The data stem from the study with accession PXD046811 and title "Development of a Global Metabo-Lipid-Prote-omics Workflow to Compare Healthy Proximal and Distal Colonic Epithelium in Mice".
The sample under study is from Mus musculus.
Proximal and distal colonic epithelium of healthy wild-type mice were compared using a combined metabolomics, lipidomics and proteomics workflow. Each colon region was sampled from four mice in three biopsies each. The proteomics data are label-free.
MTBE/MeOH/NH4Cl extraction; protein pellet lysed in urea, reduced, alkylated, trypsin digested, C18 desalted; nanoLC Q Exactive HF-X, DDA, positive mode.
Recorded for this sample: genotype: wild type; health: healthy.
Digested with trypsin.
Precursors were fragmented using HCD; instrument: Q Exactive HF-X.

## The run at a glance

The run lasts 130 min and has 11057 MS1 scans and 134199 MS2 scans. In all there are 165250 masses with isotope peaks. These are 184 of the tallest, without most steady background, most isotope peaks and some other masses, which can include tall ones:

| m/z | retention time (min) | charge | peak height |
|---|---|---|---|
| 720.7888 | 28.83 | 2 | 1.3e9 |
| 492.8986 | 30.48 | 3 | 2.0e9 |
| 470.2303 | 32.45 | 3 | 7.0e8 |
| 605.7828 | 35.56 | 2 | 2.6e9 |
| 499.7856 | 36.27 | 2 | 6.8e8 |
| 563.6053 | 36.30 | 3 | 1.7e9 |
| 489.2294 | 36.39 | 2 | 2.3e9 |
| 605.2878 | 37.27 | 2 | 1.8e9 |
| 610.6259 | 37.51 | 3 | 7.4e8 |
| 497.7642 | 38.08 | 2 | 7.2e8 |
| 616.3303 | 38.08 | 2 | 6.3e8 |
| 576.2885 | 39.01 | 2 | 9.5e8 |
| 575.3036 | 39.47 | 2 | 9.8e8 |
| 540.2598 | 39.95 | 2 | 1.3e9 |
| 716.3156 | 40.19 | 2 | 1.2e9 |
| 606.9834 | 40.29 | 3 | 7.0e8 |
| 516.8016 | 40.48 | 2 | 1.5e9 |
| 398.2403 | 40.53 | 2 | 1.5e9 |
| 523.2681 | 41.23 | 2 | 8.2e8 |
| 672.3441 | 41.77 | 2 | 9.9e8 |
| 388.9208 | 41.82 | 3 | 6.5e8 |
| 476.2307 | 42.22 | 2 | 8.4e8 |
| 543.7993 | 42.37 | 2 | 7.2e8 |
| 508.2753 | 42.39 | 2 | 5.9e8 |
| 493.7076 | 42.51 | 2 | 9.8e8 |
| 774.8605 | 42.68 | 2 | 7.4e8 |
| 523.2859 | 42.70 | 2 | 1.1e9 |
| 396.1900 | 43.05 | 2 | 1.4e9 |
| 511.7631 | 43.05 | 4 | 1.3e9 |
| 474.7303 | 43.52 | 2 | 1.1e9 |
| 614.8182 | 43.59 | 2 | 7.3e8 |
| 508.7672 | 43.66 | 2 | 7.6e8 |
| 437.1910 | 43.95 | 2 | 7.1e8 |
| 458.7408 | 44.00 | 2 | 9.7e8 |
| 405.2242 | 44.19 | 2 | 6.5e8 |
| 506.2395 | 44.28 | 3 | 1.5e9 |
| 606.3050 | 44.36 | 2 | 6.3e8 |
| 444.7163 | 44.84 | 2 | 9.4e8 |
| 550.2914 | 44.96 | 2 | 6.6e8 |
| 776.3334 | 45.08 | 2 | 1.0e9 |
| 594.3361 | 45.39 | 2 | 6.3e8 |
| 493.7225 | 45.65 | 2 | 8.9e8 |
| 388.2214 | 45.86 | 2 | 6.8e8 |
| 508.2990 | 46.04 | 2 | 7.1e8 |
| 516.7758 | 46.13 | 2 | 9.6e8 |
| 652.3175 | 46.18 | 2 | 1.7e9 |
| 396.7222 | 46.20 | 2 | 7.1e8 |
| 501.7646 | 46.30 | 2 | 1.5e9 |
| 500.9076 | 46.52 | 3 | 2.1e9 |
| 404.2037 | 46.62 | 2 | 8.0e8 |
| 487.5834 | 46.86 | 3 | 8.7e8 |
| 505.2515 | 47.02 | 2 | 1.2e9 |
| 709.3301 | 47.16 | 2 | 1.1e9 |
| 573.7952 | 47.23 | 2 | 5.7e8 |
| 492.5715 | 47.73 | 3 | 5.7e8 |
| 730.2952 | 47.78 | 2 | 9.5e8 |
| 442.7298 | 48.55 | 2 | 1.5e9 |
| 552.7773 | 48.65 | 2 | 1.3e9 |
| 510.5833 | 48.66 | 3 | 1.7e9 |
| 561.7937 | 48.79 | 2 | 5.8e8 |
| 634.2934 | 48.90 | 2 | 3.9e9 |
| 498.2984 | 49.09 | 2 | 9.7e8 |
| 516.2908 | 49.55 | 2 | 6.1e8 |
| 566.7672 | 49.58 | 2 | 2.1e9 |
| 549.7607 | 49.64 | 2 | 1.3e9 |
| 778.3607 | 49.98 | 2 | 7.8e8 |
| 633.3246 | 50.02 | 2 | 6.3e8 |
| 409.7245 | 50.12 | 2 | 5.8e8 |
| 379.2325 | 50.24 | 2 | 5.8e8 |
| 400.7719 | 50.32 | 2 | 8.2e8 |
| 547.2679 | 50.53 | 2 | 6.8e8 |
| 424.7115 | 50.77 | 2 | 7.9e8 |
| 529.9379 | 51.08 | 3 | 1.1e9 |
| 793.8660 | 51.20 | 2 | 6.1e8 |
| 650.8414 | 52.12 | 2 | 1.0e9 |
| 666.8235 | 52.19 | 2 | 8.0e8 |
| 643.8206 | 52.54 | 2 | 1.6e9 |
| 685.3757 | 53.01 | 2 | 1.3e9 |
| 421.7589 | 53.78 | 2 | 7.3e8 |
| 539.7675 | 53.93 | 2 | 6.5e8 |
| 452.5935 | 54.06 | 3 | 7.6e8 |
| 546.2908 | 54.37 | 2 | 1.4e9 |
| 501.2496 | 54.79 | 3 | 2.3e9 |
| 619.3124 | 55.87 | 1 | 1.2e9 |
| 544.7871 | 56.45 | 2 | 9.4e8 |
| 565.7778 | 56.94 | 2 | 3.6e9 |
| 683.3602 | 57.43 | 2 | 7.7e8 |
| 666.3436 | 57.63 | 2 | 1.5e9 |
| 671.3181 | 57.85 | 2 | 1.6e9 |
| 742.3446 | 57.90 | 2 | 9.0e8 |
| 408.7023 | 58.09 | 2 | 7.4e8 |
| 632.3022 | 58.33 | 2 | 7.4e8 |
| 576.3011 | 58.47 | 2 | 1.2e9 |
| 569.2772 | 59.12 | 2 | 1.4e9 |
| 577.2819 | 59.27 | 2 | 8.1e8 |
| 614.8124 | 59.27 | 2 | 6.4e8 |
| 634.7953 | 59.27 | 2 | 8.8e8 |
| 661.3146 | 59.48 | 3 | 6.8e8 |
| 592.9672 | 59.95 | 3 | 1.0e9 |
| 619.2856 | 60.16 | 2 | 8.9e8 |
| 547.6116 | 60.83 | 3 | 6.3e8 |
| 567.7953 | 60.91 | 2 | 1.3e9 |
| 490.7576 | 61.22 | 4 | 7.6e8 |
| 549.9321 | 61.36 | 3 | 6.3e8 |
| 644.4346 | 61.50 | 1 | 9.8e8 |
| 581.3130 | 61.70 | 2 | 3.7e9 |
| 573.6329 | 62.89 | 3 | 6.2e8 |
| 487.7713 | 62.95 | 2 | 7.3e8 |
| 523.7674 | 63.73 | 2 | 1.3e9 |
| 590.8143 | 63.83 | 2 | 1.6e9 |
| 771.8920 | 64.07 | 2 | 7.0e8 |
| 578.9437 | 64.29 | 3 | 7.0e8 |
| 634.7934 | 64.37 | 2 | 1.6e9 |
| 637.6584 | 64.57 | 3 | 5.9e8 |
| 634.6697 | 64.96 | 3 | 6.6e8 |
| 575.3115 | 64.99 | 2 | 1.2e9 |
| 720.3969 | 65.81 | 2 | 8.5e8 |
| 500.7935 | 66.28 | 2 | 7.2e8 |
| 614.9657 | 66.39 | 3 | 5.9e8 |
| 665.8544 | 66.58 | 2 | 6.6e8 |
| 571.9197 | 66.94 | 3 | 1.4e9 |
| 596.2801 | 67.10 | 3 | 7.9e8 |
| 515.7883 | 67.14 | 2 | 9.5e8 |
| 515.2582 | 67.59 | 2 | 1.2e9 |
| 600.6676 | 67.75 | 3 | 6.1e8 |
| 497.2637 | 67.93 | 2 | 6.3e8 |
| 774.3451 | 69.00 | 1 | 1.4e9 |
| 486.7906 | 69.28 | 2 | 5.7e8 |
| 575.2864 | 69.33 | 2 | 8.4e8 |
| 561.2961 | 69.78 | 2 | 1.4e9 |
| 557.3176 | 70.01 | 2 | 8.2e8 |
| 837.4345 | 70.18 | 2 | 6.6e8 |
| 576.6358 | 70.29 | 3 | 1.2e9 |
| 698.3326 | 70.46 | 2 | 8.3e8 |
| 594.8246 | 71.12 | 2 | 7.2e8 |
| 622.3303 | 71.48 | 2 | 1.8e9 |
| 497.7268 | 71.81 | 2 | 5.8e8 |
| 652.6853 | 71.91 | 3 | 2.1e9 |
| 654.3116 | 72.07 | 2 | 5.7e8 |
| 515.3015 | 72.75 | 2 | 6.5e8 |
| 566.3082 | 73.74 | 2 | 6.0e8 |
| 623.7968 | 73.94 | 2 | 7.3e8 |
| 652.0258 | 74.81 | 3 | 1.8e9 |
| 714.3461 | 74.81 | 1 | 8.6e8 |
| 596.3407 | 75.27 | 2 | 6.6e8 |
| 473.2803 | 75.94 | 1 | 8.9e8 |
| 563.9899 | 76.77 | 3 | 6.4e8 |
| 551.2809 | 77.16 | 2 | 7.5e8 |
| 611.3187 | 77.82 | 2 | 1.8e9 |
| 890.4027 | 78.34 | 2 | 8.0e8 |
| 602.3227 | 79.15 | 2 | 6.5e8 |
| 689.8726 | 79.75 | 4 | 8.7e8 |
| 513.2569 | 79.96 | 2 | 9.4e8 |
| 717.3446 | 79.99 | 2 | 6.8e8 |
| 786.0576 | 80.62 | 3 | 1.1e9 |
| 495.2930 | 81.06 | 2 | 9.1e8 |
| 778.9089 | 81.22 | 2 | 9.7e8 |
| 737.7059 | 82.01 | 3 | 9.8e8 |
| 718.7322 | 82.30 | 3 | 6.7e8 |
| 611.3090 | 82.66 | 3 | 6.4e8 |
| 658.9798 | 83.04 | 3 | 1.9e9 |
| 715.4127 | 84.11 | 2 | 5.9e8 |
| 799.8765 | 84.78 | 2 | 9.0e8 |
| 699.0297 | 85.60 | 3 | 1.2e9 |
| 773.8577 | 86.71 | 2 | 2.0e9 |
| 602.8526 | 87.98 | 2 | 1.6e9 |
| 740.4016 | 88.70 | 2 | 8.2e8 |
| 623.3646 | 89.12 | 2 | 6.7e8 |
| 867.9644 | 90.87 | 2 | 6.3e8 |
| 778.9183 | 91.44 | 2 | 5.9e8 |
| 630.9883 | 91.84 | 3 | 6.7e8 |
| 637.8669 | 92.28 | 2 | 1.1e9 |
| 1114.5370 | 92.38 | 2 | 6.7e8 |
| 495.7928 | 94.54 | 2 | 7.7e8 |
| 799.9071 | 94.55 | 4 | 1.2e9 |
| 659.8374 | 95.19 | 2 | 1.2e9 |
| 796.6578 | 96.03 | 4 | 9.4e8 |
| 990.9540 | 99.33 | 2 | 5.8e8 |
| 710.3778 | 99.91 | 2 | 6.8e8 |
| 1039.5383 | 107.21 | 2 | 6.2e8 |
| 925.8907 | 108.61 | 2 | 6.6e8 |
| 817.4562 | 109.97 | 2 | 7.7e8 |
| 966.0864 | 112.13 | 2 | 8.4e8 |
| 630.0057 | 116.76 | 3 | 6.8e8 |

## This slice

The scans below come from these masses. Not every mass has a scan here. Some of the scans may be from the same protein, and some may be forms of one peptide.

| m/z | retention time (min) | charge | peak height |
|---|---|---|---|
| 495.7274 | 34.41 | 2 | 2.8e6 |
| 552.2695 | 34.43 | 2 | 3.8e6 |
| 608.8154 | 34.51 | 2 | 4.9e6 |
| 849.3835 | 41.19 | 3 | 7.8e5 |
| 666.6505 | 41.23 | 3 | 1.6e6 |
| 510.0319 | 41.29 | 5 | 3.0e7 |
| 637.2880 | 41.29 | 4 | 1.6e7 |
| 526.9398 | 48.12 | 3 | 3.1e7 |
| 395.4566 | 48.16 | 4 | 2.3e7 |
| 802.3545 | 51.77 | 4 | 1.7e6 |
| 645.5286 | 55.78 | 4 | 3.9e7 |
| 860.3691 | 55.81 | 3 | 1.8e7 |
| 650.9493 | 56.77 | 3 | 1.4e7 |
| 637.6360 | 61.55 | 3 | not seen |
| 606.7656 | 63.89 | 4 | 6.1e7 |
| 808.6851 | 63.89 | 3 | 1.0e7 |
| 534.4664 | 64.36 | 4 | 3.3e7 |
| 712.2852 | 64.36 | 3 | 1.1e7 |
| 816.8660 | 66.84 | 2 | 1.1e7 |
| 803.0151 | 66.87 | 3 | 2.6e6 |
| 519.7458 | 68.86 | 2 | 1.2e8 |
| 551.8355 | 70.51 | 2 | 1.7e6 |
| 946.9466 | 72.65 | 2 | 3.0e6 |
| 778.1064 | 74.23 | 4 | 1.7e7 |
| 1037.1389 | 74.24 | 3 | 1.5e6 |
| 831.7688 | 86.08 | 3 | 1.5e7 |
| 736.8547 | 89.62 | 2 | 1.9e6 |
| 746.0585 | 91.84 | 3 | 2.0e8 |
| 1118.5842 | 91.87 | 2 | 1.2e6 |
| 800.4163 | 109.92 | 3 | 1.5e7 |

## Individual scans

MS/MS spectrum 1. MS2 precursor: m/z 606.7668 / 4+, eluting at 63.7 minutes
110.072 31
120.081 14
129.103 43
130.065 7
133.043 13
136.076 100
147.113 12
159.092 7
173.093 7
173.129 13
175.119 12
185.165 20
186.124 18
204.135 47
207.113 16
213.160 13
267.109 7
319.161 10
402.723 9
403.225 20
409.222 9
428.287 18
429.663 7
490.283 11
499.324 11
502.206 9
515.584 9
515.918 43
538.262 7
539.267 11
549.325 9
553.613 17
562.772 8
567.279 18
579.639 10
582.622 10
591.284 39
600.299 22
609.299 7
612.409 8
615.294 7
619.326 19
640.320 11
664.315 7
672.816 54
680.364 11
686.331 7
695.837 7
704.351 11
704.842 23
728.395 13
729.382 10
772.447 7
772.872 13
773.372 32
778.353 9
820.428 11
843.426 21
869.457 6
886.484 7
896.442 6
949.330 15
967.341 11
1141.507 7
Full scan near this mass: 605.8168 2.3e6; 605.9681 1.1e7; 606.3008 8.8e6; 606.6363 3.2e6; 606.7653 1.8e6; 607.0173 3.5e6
Peak labels:
147.11,y1+ +K
204.14,y2+ +G
319.16,y3+ +D
567.28,y5+ +TF
680.36,y6+ +I
843.43,y7+ +Y
562.77,y10++ +SGH
591.28,y11++ +G
672.82,y12++ +Y
772.87,y14++ +SI
515.58,y14+++
967.34,b8+
129.10,y1-H2O+
186.12,y2-H2O+
949.33,b8-H2O+
207.11,a2+
110.07,imm(H)
120.08,imm(F)
133.04,imm(C(cam))
136.08,imm(Y)
Putative peptide: YAC(+57.02)HSTC(+57.02)SIYGSGHYITFDGK (99%)
From: Mucin-2 (Muc2, Q80Z19)

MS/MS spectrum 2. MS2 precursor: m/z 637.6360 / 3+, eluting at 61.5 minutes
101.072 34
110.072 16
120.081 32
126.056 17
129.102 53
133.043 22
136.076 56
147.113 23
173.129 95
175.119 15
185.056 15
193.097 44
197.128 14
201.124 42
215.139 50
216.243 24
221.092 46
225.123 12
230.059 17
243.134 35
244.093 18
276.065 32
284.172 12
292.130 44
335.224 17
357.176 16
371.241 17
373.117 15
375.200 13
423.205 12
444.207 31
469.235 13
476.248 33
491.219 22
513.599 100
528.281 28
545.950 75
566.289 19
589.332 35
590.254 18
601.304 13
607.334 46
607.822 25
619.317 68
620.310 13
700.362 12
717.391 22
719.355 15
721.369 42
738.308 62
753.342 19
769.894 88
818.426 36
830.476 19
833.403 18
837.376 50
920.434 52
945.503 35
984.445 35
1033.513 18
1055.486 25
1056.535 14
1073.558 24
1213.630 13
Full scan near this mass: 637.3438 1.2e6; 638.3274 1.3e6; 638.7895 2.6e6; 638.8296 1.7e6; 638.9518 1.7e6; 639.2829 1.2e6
Peak labels:
175.12,y1+ +R
371.24,y3+ +PV
335.22,y6++ +GLK
1213.63,y11+
721.37,y13++ +PM
769.89,y14++ +P
513.60,y14+++
818.43,y15++ +P
545.95,y15+++
276.07,b2+ +C(+57.02)D
373.12,b3+ +P
133.04,a1+
Putative peptide: C(+57.02)DPPPMPTC(+57.02)AN(+0.98)GLKPVR (80%); alternatively something else (20%)
From: Mucin-2 (Muc2, Q80Z19), if the peptide is right

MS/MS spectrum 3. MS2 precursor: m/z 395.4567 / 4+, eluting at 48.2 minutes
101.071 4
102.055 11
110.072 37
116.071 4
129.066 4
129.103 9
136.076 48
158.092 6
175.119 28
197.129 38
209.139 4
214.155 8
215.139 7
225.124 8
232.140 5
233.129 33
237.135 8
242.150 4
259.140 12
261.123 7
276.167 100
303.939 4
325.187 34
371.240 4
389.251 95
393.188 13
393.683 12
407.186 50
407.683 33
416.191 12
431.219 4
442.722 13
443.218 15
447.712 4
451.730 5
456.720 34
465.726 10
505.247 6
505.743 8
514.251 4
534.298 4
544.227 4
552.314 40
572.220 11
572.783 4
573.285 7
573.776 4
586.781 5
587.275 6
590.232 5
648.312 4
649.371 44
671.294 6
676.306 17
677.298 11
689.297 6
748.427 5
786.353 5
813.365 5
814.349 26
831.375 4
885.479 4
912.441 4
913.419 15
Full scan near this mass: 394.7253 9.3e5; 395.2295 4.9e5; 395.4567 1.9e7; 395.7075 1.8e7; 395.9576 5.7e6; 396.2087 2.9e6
Peak labels:
175.12,y1+ +R
276.17,y2+ +T
389.25,y3+ +I
552.31,y4+ +Y
649.37,y5+ +P
325.19,y5++
242.15,b2+ +QL
831.38,b7+
416.19,b7++
465.73,b8++ +V
514.25,b9++ +P
158.09,y1-NH3+
259.14,y2-NH3+
371.24,y3-H2O+
534.30,y4-H2O+
225.12,b2-NH3+
676.31,b6-H2O+
813.37,b7-H2O+
814.35,b7-NH3+
407.19,b7-H2O++
912.44,b8-H2O+
913.42,b8-NH3+
456.72,b8-H2O++
505.25,b9-H2O++
505.74,b9-NH3++
586.78,b10-H2O++
587.28,b10-NH3++
101.07,a1+
214.16,a2+
197.13,VP internal
209.14,HV-CO internal
215.14,IT internal
233.13,PY-CO internal
237.14,HV internal
261.12,PY internal
431.22,GHHV internal
102.06,imm(E)
110.07,imm(H)
136.08,imm(Y)
Putative peptide: QLEEGHHVPYITR (99%)
From: Mucin-2 (Muc2, Q80Z19)

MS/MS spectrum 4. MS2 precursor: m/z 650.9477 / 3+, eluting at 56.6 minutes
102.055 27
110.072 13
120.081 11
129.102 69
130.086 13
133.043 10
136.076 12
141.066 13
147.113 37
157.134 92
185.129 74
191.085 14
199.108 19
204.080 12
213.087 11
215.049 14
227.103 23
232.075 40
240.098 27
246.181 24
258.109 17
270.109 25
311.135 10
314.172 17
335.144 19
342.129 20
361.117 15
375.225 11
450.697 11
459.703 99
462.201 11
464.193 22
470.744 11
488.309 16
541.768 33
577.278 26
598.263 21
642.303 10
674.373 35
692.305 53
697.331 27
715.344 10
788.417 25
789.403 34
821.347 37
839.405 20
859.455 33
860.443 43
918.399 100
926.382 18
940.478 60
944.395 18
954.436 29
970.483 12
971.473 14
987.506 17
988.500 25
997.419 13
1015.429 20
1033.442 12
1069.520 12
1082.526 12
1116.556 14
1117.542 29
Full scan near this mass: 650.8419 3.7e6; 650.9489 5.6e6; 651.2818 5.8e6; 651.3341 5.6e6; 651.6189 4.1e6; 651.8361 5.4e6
Peak labels:
464.19,y3+ +EC(+57.02)R
577.28,y4+ +I
692.31,y5+ +D
821.35,y6+ +E
918.40,y7+ +P
459.70,y7++
715.34,b6+
1033.44,b9+ +C(+57.02)SA
450.70,y7-H2O++
213.09,b2-H2O+
598.26,b5-H2O+
697.33,b6-H2O+
944.40,b8-H2O+
1015.43,b9-H2O+
102.06,a1+
342.13,PED internal
110.07,imm(H)
120.08,imm(F)
133.04,imm(C(cam))
Putative peptide: ETFTHVC(+57.02)SAPEDIEC(+57.02)R (90%)
From: Mucin-2 (Muc2, Q80Z19)
Apparently also in the isolation window: ALEQANGELEVK [z=2] - y1+ 147.11, b2+ 185.13, y2+ 246.18, b3+ 314.17, y3+ 375.23, y4+ 488.31, y6+ 674.37, y7+ 788.42, y8+ 859.46, y9+ 987.51, y10+ 1116.56

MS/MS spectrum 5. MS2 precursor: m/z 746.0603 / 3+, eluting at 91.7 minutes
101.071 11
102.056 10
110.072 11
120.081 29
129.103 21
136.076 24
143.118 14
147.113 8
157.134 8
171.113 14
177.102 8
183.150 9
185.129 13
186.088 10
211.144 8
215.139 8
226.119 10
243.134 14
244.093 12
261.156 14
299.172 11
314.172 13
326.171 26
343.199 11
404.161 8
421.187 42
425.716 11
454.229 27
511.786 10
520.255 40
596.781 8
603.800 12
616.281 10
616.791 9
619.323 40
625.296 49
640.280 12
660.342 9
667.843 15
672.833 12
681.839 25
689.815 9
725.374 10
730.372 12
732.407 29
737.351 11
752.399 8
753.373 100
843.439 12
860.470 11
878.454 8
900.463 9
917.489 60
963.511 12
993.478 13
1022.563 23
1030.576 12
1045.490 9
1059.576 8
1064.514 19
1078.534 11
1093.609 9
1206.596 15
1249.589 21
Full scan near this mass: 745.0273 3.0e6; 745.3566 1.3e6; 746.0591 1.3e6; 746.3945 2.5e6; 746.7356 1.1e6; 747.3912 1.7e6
Peak labels:
147.11,y1+ +K
261.16,y2+ +N
421.19,y3+ +C(+57.02)
520.26,y4+ +V
619.32,y5+ +V
732.41,y6+ +I
860.47,y7+ +Q
917.49,y8+ +G
1030.58,y9+ +L
171.11,b2+ +AV
753.37,b7+
425.72,b8++ +P
963.51,b9+ +L
1078.53,b10+ +D
1206.60,b11+ +Q
603.80,b11++
660.34,b12++ +L
129.10,y1-H2O+
404.16,y3-NH3+
843.44,y7-NH3+
900.46,y8-NH3+
143.12,a2+
725.37,a7+
183.15,IP-CO internal
186.09,GQ internal
211.14,IP internal
244.09,DQ internal
299.17,QLG internal
326.17,PLD internal
454.23,PLDQ internal
101.07,imm(Q)
110.07,imm(H)
Putative peptide: AVMHSNIPLDQLGQIVVC(+57.02)NK (99%)
From: Mucin-2 (Muc2, Q80Z19)

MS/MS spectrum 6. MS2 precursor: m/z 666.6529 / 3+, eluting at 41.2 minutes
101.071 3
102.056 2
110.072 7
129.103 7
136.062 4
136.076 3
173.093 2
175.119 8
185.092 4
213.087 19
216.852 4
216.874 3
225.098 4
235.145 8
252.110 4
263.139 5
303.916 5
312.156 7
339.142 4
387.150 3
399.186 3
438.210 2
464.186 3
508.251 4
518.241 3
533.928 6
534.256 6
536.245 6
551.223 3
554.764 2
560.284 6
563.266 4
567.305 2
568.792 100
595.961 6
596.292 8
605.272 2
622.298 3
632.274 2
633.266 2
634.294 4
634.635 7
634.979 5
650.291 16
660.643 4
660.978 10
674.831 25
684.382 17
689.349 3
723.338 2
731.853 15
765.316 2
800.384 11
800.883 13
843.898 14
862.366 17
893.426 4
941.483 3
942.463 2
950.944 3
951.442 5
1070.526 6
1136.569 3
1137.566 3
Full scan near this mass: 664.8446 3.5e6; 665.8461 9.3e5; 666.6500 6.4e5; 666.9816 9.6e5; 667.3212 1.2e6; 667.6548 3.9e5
Peak labels:
175.12,y1+ +R
1136.57,y9+
568.79,y9++
674.83,y11++ +PD
731.85,y12++ +N
800.38,y13++ +H
843.90,y14++ +S
893.43,y15++ +V
595.96,y15+++
950.94,y16++ +D
213.09,b2+ +PD
312.16,b3+ +V
399.19,b4+ +S
536.25,b5+ +H
650.29,b6+ +N
862.37,b8+ +PD
560.28,y9-NH3++
723.34,y12-NH3++
518.24,b5-H2O+
632.27,b6-H2O+
633.27,b6-NH3+
551.22,b10-H2O++
185.09,a2+
508.25,a5+
622.30,a6+
660.64,p-H2O+++
660.98,p-NH3+++
225.10,SH internal
252.11,HN internal
339.14,SHN internal
438.21,VSHN internal
464.19,HNPD internal
110.07,imm(H)
596.29,y15+++ isotope
800.88,y13++ isotope
951.44,y16++ isotope
1137.57,y9+ isotope
Putative peptide: PDVSHNPDPC(+57.02)SLNPHRR (99%)
From: Mucin-2 (Muc2, Q80Z19)

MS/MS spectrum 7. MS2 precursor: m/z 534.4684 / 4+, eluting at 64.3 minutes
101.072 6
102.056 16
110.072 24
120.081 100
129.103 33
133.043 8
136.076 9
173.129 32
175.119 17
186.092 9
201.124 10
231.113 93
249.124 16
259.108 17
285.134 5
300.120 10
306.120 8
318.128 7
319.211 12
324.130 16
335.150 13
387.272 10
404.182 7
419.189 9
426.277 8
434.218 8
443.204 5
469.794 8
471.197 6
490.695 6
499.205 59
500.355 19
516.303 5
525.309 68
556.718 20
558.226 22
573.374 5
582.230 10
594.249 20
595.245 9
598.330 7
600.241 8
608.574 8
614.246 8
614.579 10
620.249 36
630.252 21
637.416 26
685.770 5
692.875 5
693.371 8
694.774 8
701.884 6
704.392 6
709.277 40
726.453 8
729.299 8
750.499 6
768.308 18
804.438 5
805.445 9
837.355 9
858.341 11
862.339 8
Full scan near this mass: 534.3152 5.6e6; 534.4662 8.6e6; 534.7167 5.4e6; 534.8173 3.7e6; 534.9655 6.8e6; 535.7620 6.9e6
Peak labels:
175.12,y1+ +R
335.15,y2+ +C(+57.02)
434.22,y3+ +V
594.25,y4+ +C(+57.02)
709.28,y5+ +D
419.19,y6++ +K
499.21,y7++ +C(+57.02)
556.72,y8++ +D
630.25,y9++ +F
694.77,y10++ +E
768.31,y11++ +F
558.23,y12+++ +H
620.25,y14+++ +GE
600.24,b5+
490.70,y7-NH3++
685.77,y10-H2O++
259.11,b2-H2O+
582.23,b5-H2O+
729.30,b6-H2O+
858.34,b7-H2O+
102.06,a1+
249.12,a2+
285.13,HF internal
306.12,GEH-H2O internal
324.13,GEH internal
471.20,FGEH internal
110.07,imm(H)
120.08,imm(F)
133.04,imm(C(cam))
Putative peptide: EFGEHFEFDC(+57.02)KDC(+57.02)VC(+57.02)R (99%)
From: Mucin-2 (Muc2, Q80Z19)

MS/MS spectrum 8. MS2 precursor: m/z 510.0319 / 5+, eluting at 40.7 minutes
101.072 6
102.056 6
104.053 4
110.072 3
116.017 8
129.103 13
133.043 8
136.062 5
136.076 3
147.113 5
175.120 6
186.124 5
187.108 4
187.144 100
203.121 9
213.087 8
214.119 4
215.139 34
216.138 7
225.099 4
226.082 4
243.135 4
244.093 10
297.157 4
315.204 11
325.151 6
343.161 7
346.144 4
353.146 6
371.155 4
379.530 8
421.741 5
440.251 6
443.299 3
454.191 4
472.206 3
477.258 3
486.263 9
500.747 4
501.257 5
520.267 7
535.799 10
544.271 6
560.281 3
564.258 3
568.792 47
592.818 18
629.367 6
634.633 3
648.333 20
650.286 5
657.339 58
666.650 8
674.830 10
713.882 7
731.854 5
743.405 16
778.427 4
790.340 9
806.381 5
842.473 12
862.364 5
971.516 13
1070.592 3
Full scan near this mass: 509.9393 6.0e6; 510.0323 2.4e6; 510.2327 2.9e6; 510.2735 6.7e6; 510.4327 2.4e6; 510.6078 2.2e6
Compared with scan 6, the neutral mass is about 548.19 Da heavier. The peaks in common include that scan's y1+, y9++, y11++ and y12++.
Peak labels:
175.12,y1+ +R
440.25,y7++
520.27,y8++ +C(+57.02)
568.79,y9++ +P
379.53,y9+++
674.83,y11++ +PD
731.85,y12++ +N
666.65,y17+++
806.38,y21+++
560.28,y9-NH3++
371.16,b4-H2O+
102.06,a1+
110.07,imm(H)
133.04,imm(C(cam))
Putative peptide: EASTC(+57.02)PDVSHNPDPC(+57.02)SLNPHRR (90%)
From: Mucin-2 (Muc2, Q80Z19)
Apparently also in the isolation window: TLENVEVNGEKPAK [z=3] - y1+ 147.11, b2+ 215.14, y3+ 315.20, y4+ 443.30, y6+ 629.37, y7+ 743.41, y8+ 842.47, y9+ 971.52, y10+ 1070.59

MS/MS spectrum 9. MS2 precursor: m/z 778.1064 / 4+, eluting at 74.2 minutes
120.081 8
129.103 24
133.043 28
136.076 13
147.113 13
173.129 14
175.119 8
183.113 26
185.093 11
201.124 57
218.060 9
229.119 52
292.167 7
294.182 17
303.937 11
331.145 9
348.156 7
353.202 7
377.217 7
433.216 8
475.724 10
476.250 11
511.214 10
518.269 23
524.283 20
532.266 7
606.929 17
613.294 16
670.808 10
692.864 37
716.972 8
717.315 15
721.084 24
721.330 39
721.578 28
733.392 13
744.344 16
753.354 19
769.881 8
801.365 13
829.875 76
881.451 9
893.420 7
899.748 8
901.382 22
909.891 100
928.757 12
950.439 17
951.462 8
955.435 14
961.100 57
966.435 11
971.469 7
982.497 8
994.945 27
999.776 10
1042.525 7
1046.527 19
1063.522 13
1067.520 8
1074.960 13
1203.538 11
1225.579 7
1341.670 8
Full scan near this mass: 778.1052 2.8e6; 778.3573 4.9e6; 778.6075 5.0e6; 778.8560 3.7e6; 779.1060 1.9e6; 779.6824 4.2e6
Peak labels:
175.12,y1+ +R
377.22,y3+ +TT
524.28,y4+ +F
753.35,y6+ +ND
881.45,y7+ +K
982.50,y8+ +T
1225.58,y10+ +DQ
613.29,y10++
670.81,y11++ +D
744.34,y12++ +F
801.37,y13++ +N
829.88,y14++ +G
909.89,y15++ +C(+57.02)
606.93,y15+++
966.44,y16++ +L
994.95,y17++ +G
1074.96,y18++ +C(+57.02)
716.97,y18+++
1203.54,y21++ +GTV
899.75,y23+++ +YK
928.76,y24+++ +S
961.10,y25+++ +P
721.08,y25++++
229.12,b2+ +LD
901.38,y15-NH3++
201.12,a2+
185.09,PS internal
218.06,C(+57.02)G internal
292.17,YK internal
331.15,C(+57.02)GL internal
348.16,PSY internal
476.25,PSYK internal
120.08,imm(F)
133.04,imm(C(cam))
136.08,imm(Y)
721.33,y25++++ isotope
721.58,y25++++ 2nd isotope
Putative peptide: LDPSYKGTVC(+57.02)GLC(+57.02)GNFDDQTKNDFTTR (99%)
From: Mucin-2 (Muc2, Q80Z19)

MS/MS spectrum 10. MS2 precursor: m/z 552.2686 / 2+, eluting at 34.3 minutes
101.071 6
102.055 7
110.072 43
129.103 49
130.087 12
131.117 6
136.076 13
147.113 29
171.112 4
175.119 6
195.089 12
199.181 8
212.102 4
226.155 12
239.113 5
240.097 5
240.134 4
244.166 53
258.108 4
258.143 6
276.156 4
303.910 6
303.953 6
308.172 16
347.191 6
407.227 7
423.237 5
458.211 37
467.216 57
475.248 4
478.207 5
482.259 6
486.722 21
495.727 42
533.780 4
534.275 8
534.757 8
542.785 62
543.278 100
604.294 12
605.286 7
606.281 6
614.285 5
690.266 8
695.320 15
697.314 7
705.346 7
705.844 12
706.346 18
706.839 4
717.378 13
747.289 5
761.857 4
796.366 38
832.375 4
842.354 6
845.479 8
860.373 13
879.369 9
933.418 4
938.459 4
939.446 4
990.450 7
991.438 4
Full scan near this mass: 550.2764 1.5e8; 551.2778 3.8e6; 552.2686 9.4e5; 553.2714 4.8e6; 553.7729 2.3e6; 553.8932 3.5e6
Peak labels:
147.11,y1+ +K
244.17,y2+ +P
407.23,y3+ +Y
695.32,y5+ +C(+57.02)Q
796.37,y6+ +T
933.42,y7+ +H
467.22,y7++
990.45,y8+ +G
495.73,y8++
171.11,b2+ +IG
308.17,b3+ +H
697.31,b6+ +TC(+57.02)Q
860.37,b7+ +Y
129.10,y1-H2O+
130.09,y1-NH3+
226.16,y2-H2O+
458.21,y7-H2O++
486.72,y8-H2O++
842.35,b7-H2O+
832.38,a7+
195.09,GH internal
239.11,HT internal
101.07,imm(Q)
110.07,imm(H)
136.08,imm(Y)
Putative peptide: IGHTC(+57.02)QYPK (99%)
From: Mucin-2 (Muc2, Q80Z19)

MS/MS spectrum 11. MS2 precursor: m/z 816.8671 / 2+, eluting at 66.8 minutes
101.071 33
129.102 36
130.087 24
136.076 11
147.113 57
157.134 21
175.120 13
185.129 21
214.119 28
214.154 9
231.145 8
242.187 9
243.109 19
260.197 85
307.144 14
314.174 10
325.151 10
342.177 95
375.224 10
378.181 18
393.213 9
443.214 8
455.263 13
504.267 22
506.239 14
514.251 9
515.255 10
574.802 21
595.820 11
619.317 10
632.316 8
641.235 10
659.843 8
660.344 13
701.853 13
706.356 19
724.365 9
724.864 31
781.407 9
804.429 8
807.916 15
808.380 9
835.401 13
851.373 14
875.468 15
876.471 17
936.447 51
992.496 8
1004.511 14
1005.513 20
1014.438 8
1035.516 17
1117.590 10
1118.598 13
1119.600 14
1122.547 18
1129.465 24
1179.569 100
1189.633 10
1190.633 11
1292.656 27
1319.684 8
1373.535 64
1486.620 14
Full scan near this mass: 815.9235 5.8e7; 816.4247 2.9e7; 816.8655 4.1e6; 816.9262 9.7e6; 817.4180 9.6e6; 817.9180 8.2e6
Peak labels:
147.11,y1+ +K
260.20,y2+ +L
375.22,y3+ +D
504.27,y4+ +E
992.50,y8+
574.80,y9++ +R
632.32,y10++ +D
641.24,b5+
851.37,b7+ +PI
1014.44,b8+ +Y
1129.47,b9+ +D
1373.54,b11+ +ED
1486.62,b12+ +L
129.10,y1-H2O+
130.09,y1-NH3+
242.19,y2-H2O+
136.08,imm(Y)
Putative peptide: C(+39.99)PEDRPIYDEDLK (70%); alternatively something else (30%)
From: Mucin-2 (Muc2, Q80Z19), if the peptide is right

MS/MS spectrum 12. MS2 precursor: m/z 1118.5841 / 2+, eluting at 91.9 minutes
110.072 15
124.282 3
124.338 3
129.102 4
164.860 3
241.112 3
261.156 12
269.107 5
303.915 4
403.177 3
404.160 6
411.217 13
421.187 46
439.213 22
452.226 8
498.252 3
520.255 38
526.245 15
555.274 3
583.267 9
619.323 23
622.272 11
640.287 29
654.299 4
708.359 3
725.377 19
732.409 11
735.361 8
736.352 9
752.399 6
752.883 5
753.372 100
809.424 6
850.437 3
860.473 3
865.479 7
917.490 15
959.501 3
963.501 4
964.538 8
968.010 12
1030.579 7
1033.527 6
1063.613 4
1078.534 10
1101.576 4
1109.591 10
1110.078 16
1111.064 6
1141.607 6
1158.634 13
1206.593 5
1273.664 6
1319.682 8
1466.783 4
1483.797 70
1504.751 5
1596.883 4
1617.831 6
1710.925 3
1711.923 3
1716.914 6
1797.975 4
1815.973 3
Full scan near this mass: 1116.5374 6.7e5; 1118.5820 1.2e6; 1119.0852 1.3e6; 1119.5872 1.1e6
Same neutral mass as scan 5, in a different charge state and at about the same time. Shared peaks include scan 5's y2+, y3+, y4+, y5+, y6+, y7+, y8+ and y9+.
Peak labels:
261.16,y2+ +NK
421.19,y3+ +C(+57.02)
520.26,y4+ +V
619.32,y5+ +V
732.41,y6+ +I
860.47,y7+ +Q
917.49,y8+ +G
1030.58,y9+ +L
1158.63,y10+ +Q
1273.66,y11+ +D
1483.80,y13+ +PL
1596.88,y14+ +I
1710.93,y15+ +N
968.01,y17++ +HS
1033.53,y18++ +M
439.21,b4+
526.25,b5+ +S
640.29,b6+ +N
753.37,b7+ +I
963.50,b9+ +PL
1078.53,b10+ +D
1206.59,b11+ +Q
1319.68,b12+ +L
1504.75,b14+ +GQ
752.88,b14++
1617.83,b15+ +I
809.42,b15++
1716.91,b16+ +V
1815.97,b17+ +V
129.10,y1-H2O+
403.18,y3-H2O+
404.16,y3-NH3+
1141.61,y10-NH3+
1466.78,y13-NH3+
959.50,y17-NH3++
622.27,b6-H2O+
735.36,b7-H2O+
736.35,b7-NH3+
411.22,a4+
498.25,a5+
725.38,a7+
1110.08,p-NH3++
241.11,MH-CO internal
269.11,MH internal
452.23,HSNI internal
110.07,imm(H)
1711.92,y15+ isotope
Putative peptide: AVMHSNIPLDQLGQIVVC(+57.02)NK (99%)
From: Mucin-2 (Muc2, Q80Z19)

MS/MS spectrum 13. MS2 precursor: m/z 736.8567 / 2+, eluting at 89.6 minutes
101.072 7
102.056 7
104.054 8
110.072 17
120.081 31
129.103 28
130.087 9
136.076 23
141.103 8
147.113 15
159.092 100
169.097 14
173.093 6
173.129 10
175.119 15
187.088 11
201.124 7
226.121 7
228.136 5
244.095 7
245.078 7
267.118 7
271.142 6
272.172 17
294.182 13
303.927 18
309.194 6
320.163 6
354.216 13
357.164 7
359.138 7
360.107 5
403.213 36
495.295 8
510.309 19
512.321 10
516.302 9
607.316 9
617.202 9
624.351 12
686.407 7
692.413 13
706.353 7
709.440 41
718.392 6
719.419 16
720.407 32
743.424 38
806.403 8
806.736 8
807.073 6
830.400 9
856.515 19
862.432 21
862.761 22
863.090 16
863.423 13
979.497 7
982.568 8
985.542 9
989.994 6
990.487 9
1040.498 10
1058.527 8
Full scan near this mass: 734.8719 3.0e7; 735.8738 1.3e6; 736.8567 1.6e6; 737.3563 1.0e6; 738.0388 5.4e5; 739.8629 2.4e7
Peak labels:
175.12,y1+ +R
403.21,y3+ +PM
516.30,y4+ +I
686.41,y6+ +GI
743.42,y7+ +G
856.52,y8+ +I
985.54,y9+ +E
245.08,b2+ +N(+0.98)E
360.11,b3+ +D
617.20,b5+ +QE
101.07,imm(Q)
102.06,imm(E)
104.05,imm(M)
Putative peptide: N(+0.98)EDQEIGGIIPMR (98%)
From: Mucin-2 (Muc2, Q80Z19)

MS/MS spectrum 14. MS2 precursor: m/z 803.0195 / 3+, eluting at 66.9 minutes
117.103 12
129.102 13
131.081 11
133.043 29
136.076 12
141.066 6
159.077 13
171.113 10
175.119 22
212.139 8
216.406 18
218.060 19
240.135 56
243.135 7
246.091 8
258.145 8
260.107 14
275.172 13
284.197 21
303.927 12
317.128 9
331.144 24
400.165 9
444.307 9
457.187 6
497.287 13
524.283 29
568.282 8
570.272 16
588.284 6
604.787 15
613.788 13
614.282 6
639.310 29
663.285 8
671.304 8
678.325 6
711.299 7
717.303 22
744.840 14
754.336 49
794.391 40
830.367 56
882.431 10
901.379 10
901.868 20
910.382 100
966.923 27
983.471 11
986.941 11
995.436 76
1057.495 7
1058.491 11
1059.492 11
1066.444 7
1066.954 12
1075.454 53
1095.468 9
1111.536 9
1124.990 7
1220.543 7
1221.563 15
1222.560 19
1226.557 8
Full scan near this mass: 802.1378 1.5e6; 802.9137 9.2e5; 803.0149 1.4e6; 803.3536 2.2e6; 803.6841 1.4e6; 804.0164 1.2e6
Peak labels:
175.12,y1+ +R
524.28,y4+ +FTT
639.31,y5+ +D
754.34,y6+ +N(+0.98)
882.43,y7+ +K
983.47,y8+ +T
1111.54,y9+ +Q
1226.56,y10+ +D
613.79,y10++
671.30,y11++ +D
744.84,y12++ +F
830.37,y14++ +GN
910.38,y15++ +C(+57.02)
966.92,y16++ +L
995.44,y17++ +G
1075.45,y18++ +C(+57.02)
717.30,y18+++
1124.99,y19++ +V
159.08,b2+ +GT
258.15,b3+ +V
588.28,b6+ +C(+57.02)GL
1066.44,b10+
604.79,y10-H2O++
901.87,y15-NH3++
141.07,b2-H2O+
240.14,b3-H2O+
400.17,b4-H2O+
457.19,b5-H2O+
570.27,b6-H2O+
131.08,a2+
171.11,GL internal
218.06,C(+57.02)G internal
260.11,VC(+57.02) internal
317.13,VC(+57.02)G internal
331.14,C(+57.02)GL internal
133.04,imm(C(cam))
Putative peptide: GTVC(+57.02)GLC(+57.02)GNFDDQTKN(+0.98)DFTTR (99%)
From: Mucin-2 (Muc2, Q80Z19)

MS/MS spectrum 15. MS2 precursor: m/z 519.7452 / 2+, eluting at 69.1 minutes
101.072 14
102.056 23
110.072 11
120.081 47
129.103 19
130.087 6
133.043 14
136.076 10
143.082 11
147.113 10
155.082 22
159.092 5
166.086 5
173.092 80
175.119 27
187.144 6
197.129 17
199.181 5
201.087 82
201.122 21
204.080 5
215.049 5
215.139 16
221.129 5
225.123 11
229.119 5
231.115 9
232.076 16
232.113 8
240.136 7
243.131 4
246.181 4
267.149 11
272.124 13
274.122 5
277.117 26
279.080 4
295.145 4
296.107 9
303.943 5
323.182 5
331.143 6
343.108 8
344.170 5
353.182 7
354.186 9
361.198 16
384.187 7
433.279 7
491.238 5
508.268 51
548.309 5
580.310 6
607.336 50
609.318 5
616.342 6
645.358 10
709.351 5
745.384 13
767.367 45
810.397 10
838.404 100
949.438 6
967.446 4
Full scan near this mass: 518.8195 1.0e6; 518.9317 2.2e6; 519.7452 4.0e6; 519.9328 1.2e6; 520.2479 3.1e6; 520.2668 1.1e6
Peak labels:
175.12,y1+ +R
361.20,y2+ +W
508.27,y3+ +F
607.34,y4+ +V
767.37,y5+ +C(+57.02)
384.19,y5++
838.40,y6+ +A
967.45,y7+ +E
201.09,b2+ +AE
272.12,b3+ +A
344.17,y2-NH3+
491.24,y3-NH3+
949.44,y7-H2O+
173.09,a2+
204.08,AC(+57.02)-CO internal
232.08,AC(+57.02) internal
331.14,AC(+57.02)V internal
102.06,imm(E)
120.08,imm(F)
133.04,imm(C(cam))
159.09,imm(W)
Putative peptide: AEAC(+57.02)VFWR (99%)
From: Mucin-2 (Muc2, Q80Z19)

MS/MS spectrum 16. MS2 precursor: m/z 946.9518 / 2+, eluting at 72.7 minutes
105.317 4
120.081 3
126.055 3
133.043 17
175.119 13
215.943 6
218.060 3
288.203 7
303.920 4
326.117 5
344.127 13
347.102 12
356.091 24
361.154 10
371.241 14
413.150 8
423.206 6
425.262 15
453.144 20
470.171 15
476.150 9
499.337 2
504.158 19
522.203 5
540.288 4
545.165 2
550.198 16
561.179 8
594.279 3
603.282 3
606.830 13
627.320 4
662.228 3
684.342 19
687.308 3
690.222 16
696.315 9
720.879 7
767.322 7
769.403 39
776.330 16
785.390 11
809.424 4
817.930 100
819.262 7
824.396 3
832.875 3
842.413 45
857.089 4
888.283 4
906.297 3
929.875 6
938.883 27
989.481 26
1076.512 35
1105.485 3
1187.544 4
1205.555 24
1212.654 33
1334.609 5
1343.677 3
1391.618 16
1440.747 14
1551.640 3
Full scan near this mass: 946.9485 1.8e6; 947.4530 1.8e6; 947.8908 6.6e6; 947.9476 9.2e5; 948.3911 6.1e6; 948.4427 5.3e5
Peak labels:
175.12,y1+ +R
371.24,y3+ +PV
499.34,y4+ +K
1212.65,y11+
606.83,y11++
1440.75,y13+ +PM
720.88,y13++
769.40,y14++ +P
817.93,y15++ +P
356.09,b3+ +C(+39.99)DP
453.14,b4+ +P
550.20,b5+ +P
809.42,y15-NH3++
522.20,a5+
423.21,PPPM internal
133.04,imm(C(cam))
Putative peptide: C(+39.99)DPPPMPTC(+57.02)ANGLKPVR (75%); alternatively something else (25%)
From: Mucin-2 (Muc2, Q80Z19), if the peptide is right

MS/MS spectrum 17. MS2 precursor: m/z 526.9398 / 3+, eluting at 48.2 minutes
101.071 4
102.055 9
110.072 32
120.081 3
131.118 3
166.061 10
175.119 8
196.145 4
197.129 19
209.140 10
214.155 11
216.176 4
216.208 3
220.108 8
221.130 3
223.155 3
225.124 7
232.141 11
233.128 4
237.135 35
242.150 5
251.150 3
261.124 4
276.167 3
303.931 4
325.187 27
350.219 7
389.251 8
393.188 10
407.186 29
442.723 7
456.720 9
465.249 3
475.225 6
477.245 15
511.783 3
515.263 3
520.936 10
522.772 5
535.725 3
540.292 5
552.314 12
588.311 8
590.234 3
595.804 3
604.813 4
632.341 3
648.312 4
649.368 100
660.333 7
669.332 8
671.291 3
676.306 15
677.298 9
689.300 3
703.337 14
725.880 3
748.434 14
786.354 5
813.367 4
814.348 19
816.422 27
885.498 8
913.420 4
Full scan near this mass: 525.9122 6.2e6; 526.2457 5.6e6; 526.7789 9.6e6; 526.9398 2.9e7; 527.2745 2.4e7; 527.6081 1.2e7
Same neutral mass as scan 3, in a different charge state and at about the same time. Shared peaks include scan 3's b2+, y1+, y2+, y3+, y4+, y5+ and y5++.
Peak labels:
175.12,y1+ +R
276.17,y2+ +T
389.25,y3+ +I
552.31,y4+ +Y
649.37,y5+ +P
325.19,y5++
748.43,y6+ +V
885.50,y7+ +H
511.78,y8++ +H
540.29,y9++ +G
604.81,y10++ +E
669.33,y11++ +E
725.88,y12++ +L
242.15,b2+ +QL
632.34,y5-NH3+
595.80,y10-H2O++
660.33,y11-H2O++
225.12,b2-NH3+
676.31,b6-H2O+
813.37,b7-H2O+
814.35,b7-NH3+
407.19,b7-H2O++
913.42,b8-NH3+
456.72,b8-H2O++
101.07,a1+
214.16,a2+
520.94,p-H2O+++
197.13,VP internal
233.13,PY-CO internal
261.12,PY internal
102.06,imm(E)
110.07,imm(H)
Putative peptide: QLEEGHHVPYITR (99%)
From: Mucin-2 (Muc2, Q80Z19)
Apparently also in the isolation window: VHIDIGADGR [z=2] - y2+ 232.14, b2+ 237.14, b3+ 350.22, b4+ 465.25, y5+ 475.23, y6+ 588.31, y7+ 703.34, y8+ 816.42

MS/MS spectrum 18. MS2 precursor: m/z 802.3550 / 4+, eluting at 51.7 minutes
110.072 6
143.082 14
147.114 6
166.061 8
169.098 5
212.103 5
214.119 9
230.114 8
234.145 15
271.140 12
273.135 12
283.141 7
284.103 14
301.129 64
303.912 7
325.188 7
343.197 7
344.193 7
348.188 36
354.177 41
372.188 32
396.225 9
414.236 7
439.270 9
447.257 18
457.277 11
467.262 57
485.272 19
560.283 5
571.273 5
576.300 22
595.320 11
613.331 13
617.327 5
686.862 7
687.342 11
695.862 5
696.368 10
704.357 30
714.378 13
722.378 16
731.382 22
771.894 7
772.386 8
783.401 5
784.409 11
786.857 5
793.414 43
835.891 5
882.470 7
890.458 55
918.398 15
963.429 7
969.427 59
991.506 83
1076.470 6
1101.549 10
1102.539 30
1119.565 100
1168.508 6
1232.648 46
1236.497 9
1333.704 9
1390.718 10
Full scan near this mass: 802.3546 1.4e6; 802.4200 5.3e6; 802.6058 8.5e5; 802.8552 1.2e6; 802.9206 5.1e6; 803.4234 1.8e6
Peak labels:
918.40,y7+
1076.47,y9+ +SA
1236.50,y10+ +C(+57.02)
1168.51,y20++
969.43,y25+++
301.13,b2+ +YH
273.14,a2+
110.07,imm(H)
Putative peptide: YHPTKEN(+0.98)GGDRETFTHVC(+57.02)SAPEDIEC(+57.02)R (50%); alternatively YHPTKENGGDRETFTHVC(+57.02)SAPEDIEC(+57.02)R isolated at M+1 (5%); alternatively something else (45%)
The extra dalton could be deamidation or an isotope peak.
From: Mucin-2 (Muc2, Q80Z19), if the peptide is right

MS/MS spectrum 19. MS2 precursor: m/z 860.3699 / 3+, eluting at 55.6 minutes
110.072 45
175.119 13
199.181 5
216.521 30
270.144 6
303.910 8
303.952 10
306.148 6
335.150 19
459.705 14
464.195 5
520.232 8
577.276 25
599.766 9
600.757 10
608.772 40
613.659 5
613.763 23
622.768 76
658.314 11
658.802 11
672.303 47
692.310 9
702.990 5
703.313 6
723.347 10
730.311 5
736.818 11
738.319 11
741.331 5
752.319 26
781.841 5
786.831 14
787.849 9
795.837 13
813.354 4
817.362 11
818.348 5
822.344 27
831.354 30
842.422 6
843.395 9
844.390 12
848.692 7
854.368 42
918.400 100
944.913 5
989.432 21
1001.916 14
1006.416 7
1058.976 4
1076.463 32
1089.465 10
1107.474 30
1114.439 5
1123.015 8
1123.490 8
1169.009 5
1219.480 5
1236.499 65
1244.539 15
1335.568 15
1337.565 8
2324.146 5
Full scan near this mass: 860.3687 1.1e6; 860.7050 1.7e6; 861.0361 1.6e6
Compared with scan 4, this peptide measures about 628.27 Da heavier. Shared peaks include that scan's y3+, y4+, y5+, y7+ and y7++.
Peak labels:
175.12,y1+ +R
335.15,y2+ +C(+57.02)
464.20,y3+ +E
577.28,y4+ +I
692.31,y5+ +D
918.40,y7+ +PE
459.71,y7++
989.43,y8+ +A
1076.46,y9+ +S
1236.50,y10+ +C(+57.02)
1335.57,y11+ +V
736.82,y12++ +H
1006.42,b9+
1107.47,b10+ +T
1244.54,b11+ +H
622.77,b11++
672.30,b12++ +V
752.32,b13++ +C(+57.02)
795.84,b14++ +S
831.35,b15++ +A
1001.92,b18++ +PED
1219.48,y10-NH3+
1089.47,b10-H2O+
613.76,b11-H2O++
786.83,b14-H2O++
822.34,b15-H2O++
854.37,p-H2O+++
110.07,imm(H)
Putative peptide: ENGGDRETFTHVC(+57.02)SAPEDIEC(+57.02)R (99%)
From: Mucin-2 (Muc2, Q80Z19)

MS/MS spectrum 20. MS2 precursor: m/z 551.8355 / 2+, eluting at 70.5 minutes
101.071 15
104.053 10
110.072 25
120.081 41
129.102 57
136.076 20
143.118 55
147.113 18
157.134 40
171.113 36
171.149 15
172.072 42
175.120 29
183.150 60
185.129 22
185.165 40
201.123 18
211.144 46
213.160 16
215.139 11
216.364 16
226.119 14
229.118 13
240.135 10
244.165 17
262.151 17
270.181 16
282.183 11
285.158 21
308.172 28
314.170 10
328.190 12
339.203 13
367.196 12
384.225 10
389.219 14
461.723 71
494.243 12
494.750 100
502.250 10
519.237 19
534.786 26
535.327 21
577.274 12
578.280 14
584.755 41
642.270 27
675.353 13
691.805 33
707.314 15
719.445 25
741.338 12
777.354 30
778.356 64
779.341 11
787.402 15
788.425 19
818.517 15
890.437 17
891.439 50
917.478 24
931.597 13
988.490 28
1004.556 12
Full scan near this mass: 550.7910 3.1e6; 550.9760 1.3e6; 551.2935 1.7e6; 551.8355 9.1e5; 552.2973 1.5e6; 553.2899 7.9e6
Peak labels:
147.11,y1+ +K
535.33,y4+ +PYK
719.45,y6+ +AL
818.52,y7+ +V
931.60,y8+ +L
172.07,b1+ +(+43.01)-Q
285.16,b2+ +L
384.23,b3+ +V
129.10,y1-H2O+
367.20,b3-NH3+
101.07,imm(Q)
136.08,imm(Y)
Putative peptide: (+43.01)-QLVALPYKK (40%); alternatively something else (60%)
From: Mucin-2 (Muc2, Q80Z19), if the peptide is right

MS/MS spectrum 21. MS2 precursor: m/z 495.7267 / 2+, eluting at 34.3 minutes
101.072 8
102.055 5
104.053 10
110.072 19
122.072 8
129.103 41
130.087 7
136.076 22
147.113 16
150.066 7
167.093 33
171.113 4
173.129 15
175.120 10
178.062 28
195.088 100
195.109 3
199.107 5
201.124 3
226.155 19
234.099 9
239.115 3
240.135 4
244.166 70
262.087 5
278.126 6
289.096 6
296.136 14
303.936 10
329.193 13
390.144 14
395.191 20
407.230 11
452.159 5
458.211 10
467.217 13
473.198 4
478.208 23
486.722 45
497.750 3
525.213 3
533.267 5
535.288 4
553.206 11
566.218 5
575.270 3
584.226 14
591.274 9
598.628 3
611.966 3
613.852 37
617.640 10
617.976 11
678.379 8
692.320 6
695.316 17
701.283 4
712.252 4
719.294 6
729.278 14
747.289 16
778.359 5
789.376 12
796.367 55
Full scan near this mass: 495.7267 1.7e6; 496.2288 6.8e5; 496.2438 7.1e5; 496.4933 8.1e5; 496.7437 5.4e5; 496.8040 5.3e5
Relative to scan 10, the neutral mass is about 113.08 Da lighter. The two peak together, so the shorter may have broken off the longer in the ion source. The peaks in common include scan 10's y1+, y2+, y3+, y5+, y6+ and y7++. Moved by the same mass: scan 10's b3+ to 195.09 (b2+ here), b6+ to 584.23 (b5+ here), b7+ to 747.29 (b6+ here).
Peak labels:
147.11,y1+ +K
244.17,y2+ +P
407.23,y3+ +Y
535.29,y4+ +Q
695.32,y5+ +C(+57.02)
796.37,y6+ +T
467.22,y7++ +H
195.09,b2+ +GH
296.14,b3+ +T
584.23,b5+ +C(+57.02)Q
747.29,b6+ +Y
129.10,y1-H2O+
130.09,y1-NH3+
226.16,y2-H2O+
778.36,y6-H2O+
458.21,y7-H2O++
278.13,b3-H2O+
566.22,b5-H2O+
729.28,b6-H2O+
167.09,a2+
719.29,a6+
486.72,p-H2O++
239.12,HT internal
262.09,TC(+57.02) internal
289.10,C(+57.02)Q internal
390.14,TC(+57.02)Q internal
452.16,C(+57.02)QY internal
553.21,TC(+57.02)QY internal
101.07,imm(Q)
110.07,imm(H)
136.08,imm(Y)
Putative peptide: GHTC(+57.02)QYPK (99%)
From: Mucin-2 (Muc2, Q80Z19)

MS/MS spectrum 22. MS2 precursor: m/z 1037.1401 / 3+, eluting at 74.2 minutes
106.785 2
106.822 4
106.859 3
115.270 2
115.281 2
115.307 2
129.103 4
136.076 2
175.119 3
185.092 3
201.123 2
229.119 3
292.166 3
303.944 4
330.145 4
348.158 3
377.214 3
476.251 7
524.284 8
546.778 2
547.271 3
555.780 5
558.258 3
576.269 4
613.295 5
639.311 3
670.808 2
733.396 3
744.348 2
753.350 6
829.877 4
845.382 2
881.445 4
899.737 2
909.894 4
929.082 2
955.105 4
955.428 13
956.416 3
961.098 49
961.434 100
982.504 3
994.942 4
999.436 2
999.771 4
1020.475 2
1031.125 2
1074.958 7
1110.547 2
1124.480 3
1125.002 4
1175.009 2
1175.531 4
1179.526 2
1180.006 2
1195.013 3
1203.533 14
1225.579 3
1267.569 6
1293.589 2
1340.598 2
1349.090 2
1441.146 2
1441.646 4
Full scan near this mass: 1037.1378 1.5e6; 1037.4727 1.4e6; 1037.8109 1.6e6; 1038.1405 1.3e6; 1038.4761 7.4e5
The same neutral mass as scan 9, in a different charge state and at about the same time. Recurring here: that scan's y11++, y12++, y14++, y15++, y17++, y18++, y21++ and y25+++.
Peak labels:
175.12,y1+ +R
377.21,y3+ +TT
524.28,y4+ +F
639.31,y5+ +D
753.35,y6+ +N
881.45,y7+ +K
982.50,y8+ +T
1110.55,y9+ +Q
555.78,y9++
1225.58,y10+ +D
613.30,y10++
1340.60,y11+ +D
670.81,y11++
744.35,y12++ +F
829.88,y14++ +GN
909.89,y15++ +C(+57.02)
994.94,y17++ +GL
1074.96,y18++ +C(+57.02)
1124.48,y19++ +V
1175.01,y20++ +T
1203.53,y21++ +G
1267.57,y22++ +K
1349.09,y23++ +Y
1441.15,y25++ +PS
961.10,y25+++
229.12,b2+ +LD
576.27,b5+ +PSY
1293.59,b23++
546.78,y9-H2O++
547.27,y9-NH3++
1195.01,y21-NH3++
558.26,b5-H2O+
201.12,a2+
1031.13,p-H2O+++
330.15,PSY-H2O internal
348.16,PSY internal
476.25,PSYK internal
136.08,imm(Y)
961.43,y25+++ isotope
1441.65,y25++ isotope
Putative peptide: LDPSYKGTVC(+57.02)GLC(+57.02)GNFDDQTKNDFTTR (99%)
From: Mucin-2 (Muc2, Q80Z19)

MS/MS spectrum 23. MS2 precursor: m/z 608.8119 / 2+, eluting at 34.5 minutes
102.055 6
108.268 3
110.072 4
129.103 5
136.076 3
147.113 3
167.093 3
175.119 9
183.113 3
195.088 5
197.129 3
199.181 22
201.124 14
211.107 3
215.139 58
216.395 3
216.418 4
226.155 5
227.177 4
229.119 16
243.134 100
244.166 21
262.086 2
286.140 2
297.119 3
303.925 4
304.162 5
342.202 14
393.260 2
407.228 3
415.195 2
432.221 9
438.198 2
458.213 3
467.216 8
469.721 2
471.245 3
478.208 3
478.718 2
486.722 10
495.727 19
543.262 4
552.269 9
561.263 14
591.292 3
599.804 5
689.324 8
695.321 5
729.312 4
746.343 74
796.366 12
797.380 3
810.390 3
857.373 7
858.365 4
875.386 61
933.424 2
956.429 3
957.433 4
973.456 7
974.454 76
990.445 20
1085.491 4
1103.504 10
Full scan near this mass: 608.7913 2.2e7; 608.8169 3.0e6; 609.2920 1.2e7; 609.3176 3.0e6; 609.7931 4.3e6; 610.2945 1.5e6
Compared with scan 10, the neutral mass is about 113.09 Da heavier. Shared peaks include that scan's y2+, y3+, y5+, y6+, y7+, y7++, y8+ and y8++. Moved by the same mass: that scan's b6+ to 810.39 (b7+ here), b7+ to 973.46 (b8+ here).
Peak labels:
147.11,y1+ +K
244.17,y2+ +P
407.23,y3+ +Y
695.32,y5+ +C(+57.02)Q
796.37,y6+ +T
933.42,y7+ +H
467.22,y7++
990.45,y8+ +G
495.73,y8++
552.27,y9++ +I
227.18,b2+ +LI
810.39,b7+
973.46,b8+ +Y
129.10,y1-H2O+
226.16,y2-H2O+
458.21,y7-H2O++
486.72,y8-H2O++
543.26,y9-H2O++
956.43,b8-NH3+
478.72,b8-NH3++
199.18,a2+
599.80,p-H2O++
110.07,imm(H)
136.08,imm(Y)
Putative peptide: LIGHTC(+57.02)QYPK (99%)
From: Mucin-2 (Muc2, Q80Z19)
Apparently also in the isolation window: LEVEGQEQER [z=2] - y1+ 175.12, b2+ 243.13, y2+ 304.16, b3+ 342.20, y3+ 432.22, b4+ 471.25, y4+ 561.26, y5+ 689.32, y6+ 746.34, y7+ 875.39, y8+ 974.45, y9+ 1103.50

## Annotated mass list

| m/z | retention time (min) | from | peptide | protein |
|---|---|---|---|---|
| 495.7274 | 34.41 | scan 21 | GHTC(+57.02)QYPK | Muc2 |
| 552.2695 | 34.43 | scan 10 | IGHTC(+57.02)QYPK | Muc2 |
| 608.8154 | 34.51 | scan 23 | LIGHTC(+57.02)QYPK | Muc2 |
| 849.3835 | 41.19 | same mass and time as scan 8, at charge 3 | EASTC(+57.02)PDVSHNPDPC(+57.02)SLNPHRR | Muc2 |
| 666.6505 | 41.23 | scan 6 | PDVSHNPDPC(+57.02)SLNPHRR | Muc2 |
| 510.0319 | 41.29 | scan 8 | EASTC(+57.02)PDVSHNPDPC(+57.02)SLNPHRR | Muc2 |
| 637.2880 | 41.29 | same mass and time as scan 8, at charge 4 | EASTC(+57.02)PDVSHNPDPC(+57.02)SLNPHRR | Muc2 |
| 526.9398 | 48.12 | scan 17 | QLEEGHHVPYITR | Muc2 |
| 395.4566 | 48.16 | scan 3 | QLEEGHHVPYITR | Muc2 |
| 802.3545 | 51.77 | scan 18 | YHPTKEN(+0.98)GGDRETFTHVC(+57.02)SAPEDIEC(+57.02)R (only a guess) | Muc2, if the peptide is right |
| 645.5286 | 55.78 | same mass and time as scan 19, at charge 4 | ENGGDRETFTHVC(+57.02)SAPEDIEC(+57.02)R | Muc2 |
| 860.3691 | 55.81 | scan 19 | ENGGDRETFTHVC(+57.02)SAPEDIEC(+57.02)R | Muc2 |
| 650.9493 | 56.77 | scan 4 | ETFTHVC(+57.02)SAPEDIEC(+57.02)R | Muc2 |
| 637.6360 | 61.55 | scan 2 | C(+57.02)DPPPMPTC(+57.02)AN(+0.98)GLKPVR (uncertain) | Muc2, if the peptide is right |
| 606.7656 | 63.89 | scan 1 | YAC(+57.02)HSTC(+57.02)SIYGSGHYITFDGK | Muc2 |
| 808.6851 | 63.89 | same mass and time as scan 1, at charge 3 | YAC(+57.02)HSTC(+57.02)SIYGSGHYITFDGK | Muc2 |
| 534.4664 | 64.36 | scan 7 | EFGEHFEFDC(+57.02)KDC(+57.02)VC(+57.02)R | Muc2 |
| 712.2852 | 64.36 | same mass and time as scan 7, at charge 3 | EFGEHFEFDC(+57.02)KDC(+57.02)VC(+57.02)R | Muc2 |
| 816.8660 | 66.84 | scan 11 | C(+39.99)PEDRPIYDEDLK (uncertain) | Muc2, if the peptide is right |
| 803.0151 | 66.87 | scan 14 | GTVC(+57.02)GLC(+57.02)GNFDDQTKN(+0.98)DFTTR | Muc2 |
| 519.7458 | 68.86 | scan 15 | AEAC(+57.02)VFWR | Muc2 |
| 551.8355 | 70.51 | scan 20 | (+43.01)-QLVALPYKK (only a guess) | Muc2, if the peptide is right |
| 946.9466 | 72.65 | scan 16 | C(+39.99)DPPPMPTC(+57.02)ANGLKPVR (uncertain) | Muc2, if the peptide is right |
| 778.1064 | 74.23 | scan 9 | LDPSYKGTVC(+57.02)GLC(+57.02)GNFDDQTKNDFTTR | Muc2 |
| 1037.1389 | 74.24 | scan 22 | LDPSYKGTVC(+57.02)GLC(+57.02)GNFDDQTKNDFTTR | Muc2 |
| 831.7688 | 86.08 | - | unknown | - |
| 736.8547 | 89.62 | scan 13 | N(+0.98)EDQEIGGIIPMR | Muc2 |
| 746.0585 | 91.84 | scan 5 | AVMHSNIPLDQLGQIVVC(+57.02)NK | Muc2 |
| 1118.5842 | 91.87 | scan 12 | AVMHSNIPLDQLGQIVVC(+57.02)NK | Muc2 |
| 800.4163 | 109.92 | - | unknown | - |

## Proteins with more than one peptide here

- Scans 1, 3, 4, 5, 6, 7, 8, 9, 10, 12, 13, 14, 15, 17, 19, 21, 22 and 23: 15 peptides of Mucin-2 (Muc2, Q80Z19). These scans cover residues 752-761, 853-873, 938-950, 978-1004, 1021-1042, 1103-1110, 1312-1333, 2915-2934, 2942-2954 and 4222-4237 of its 4576 residues. Scans 2, 11, 16, 18 and 20 may belong here too.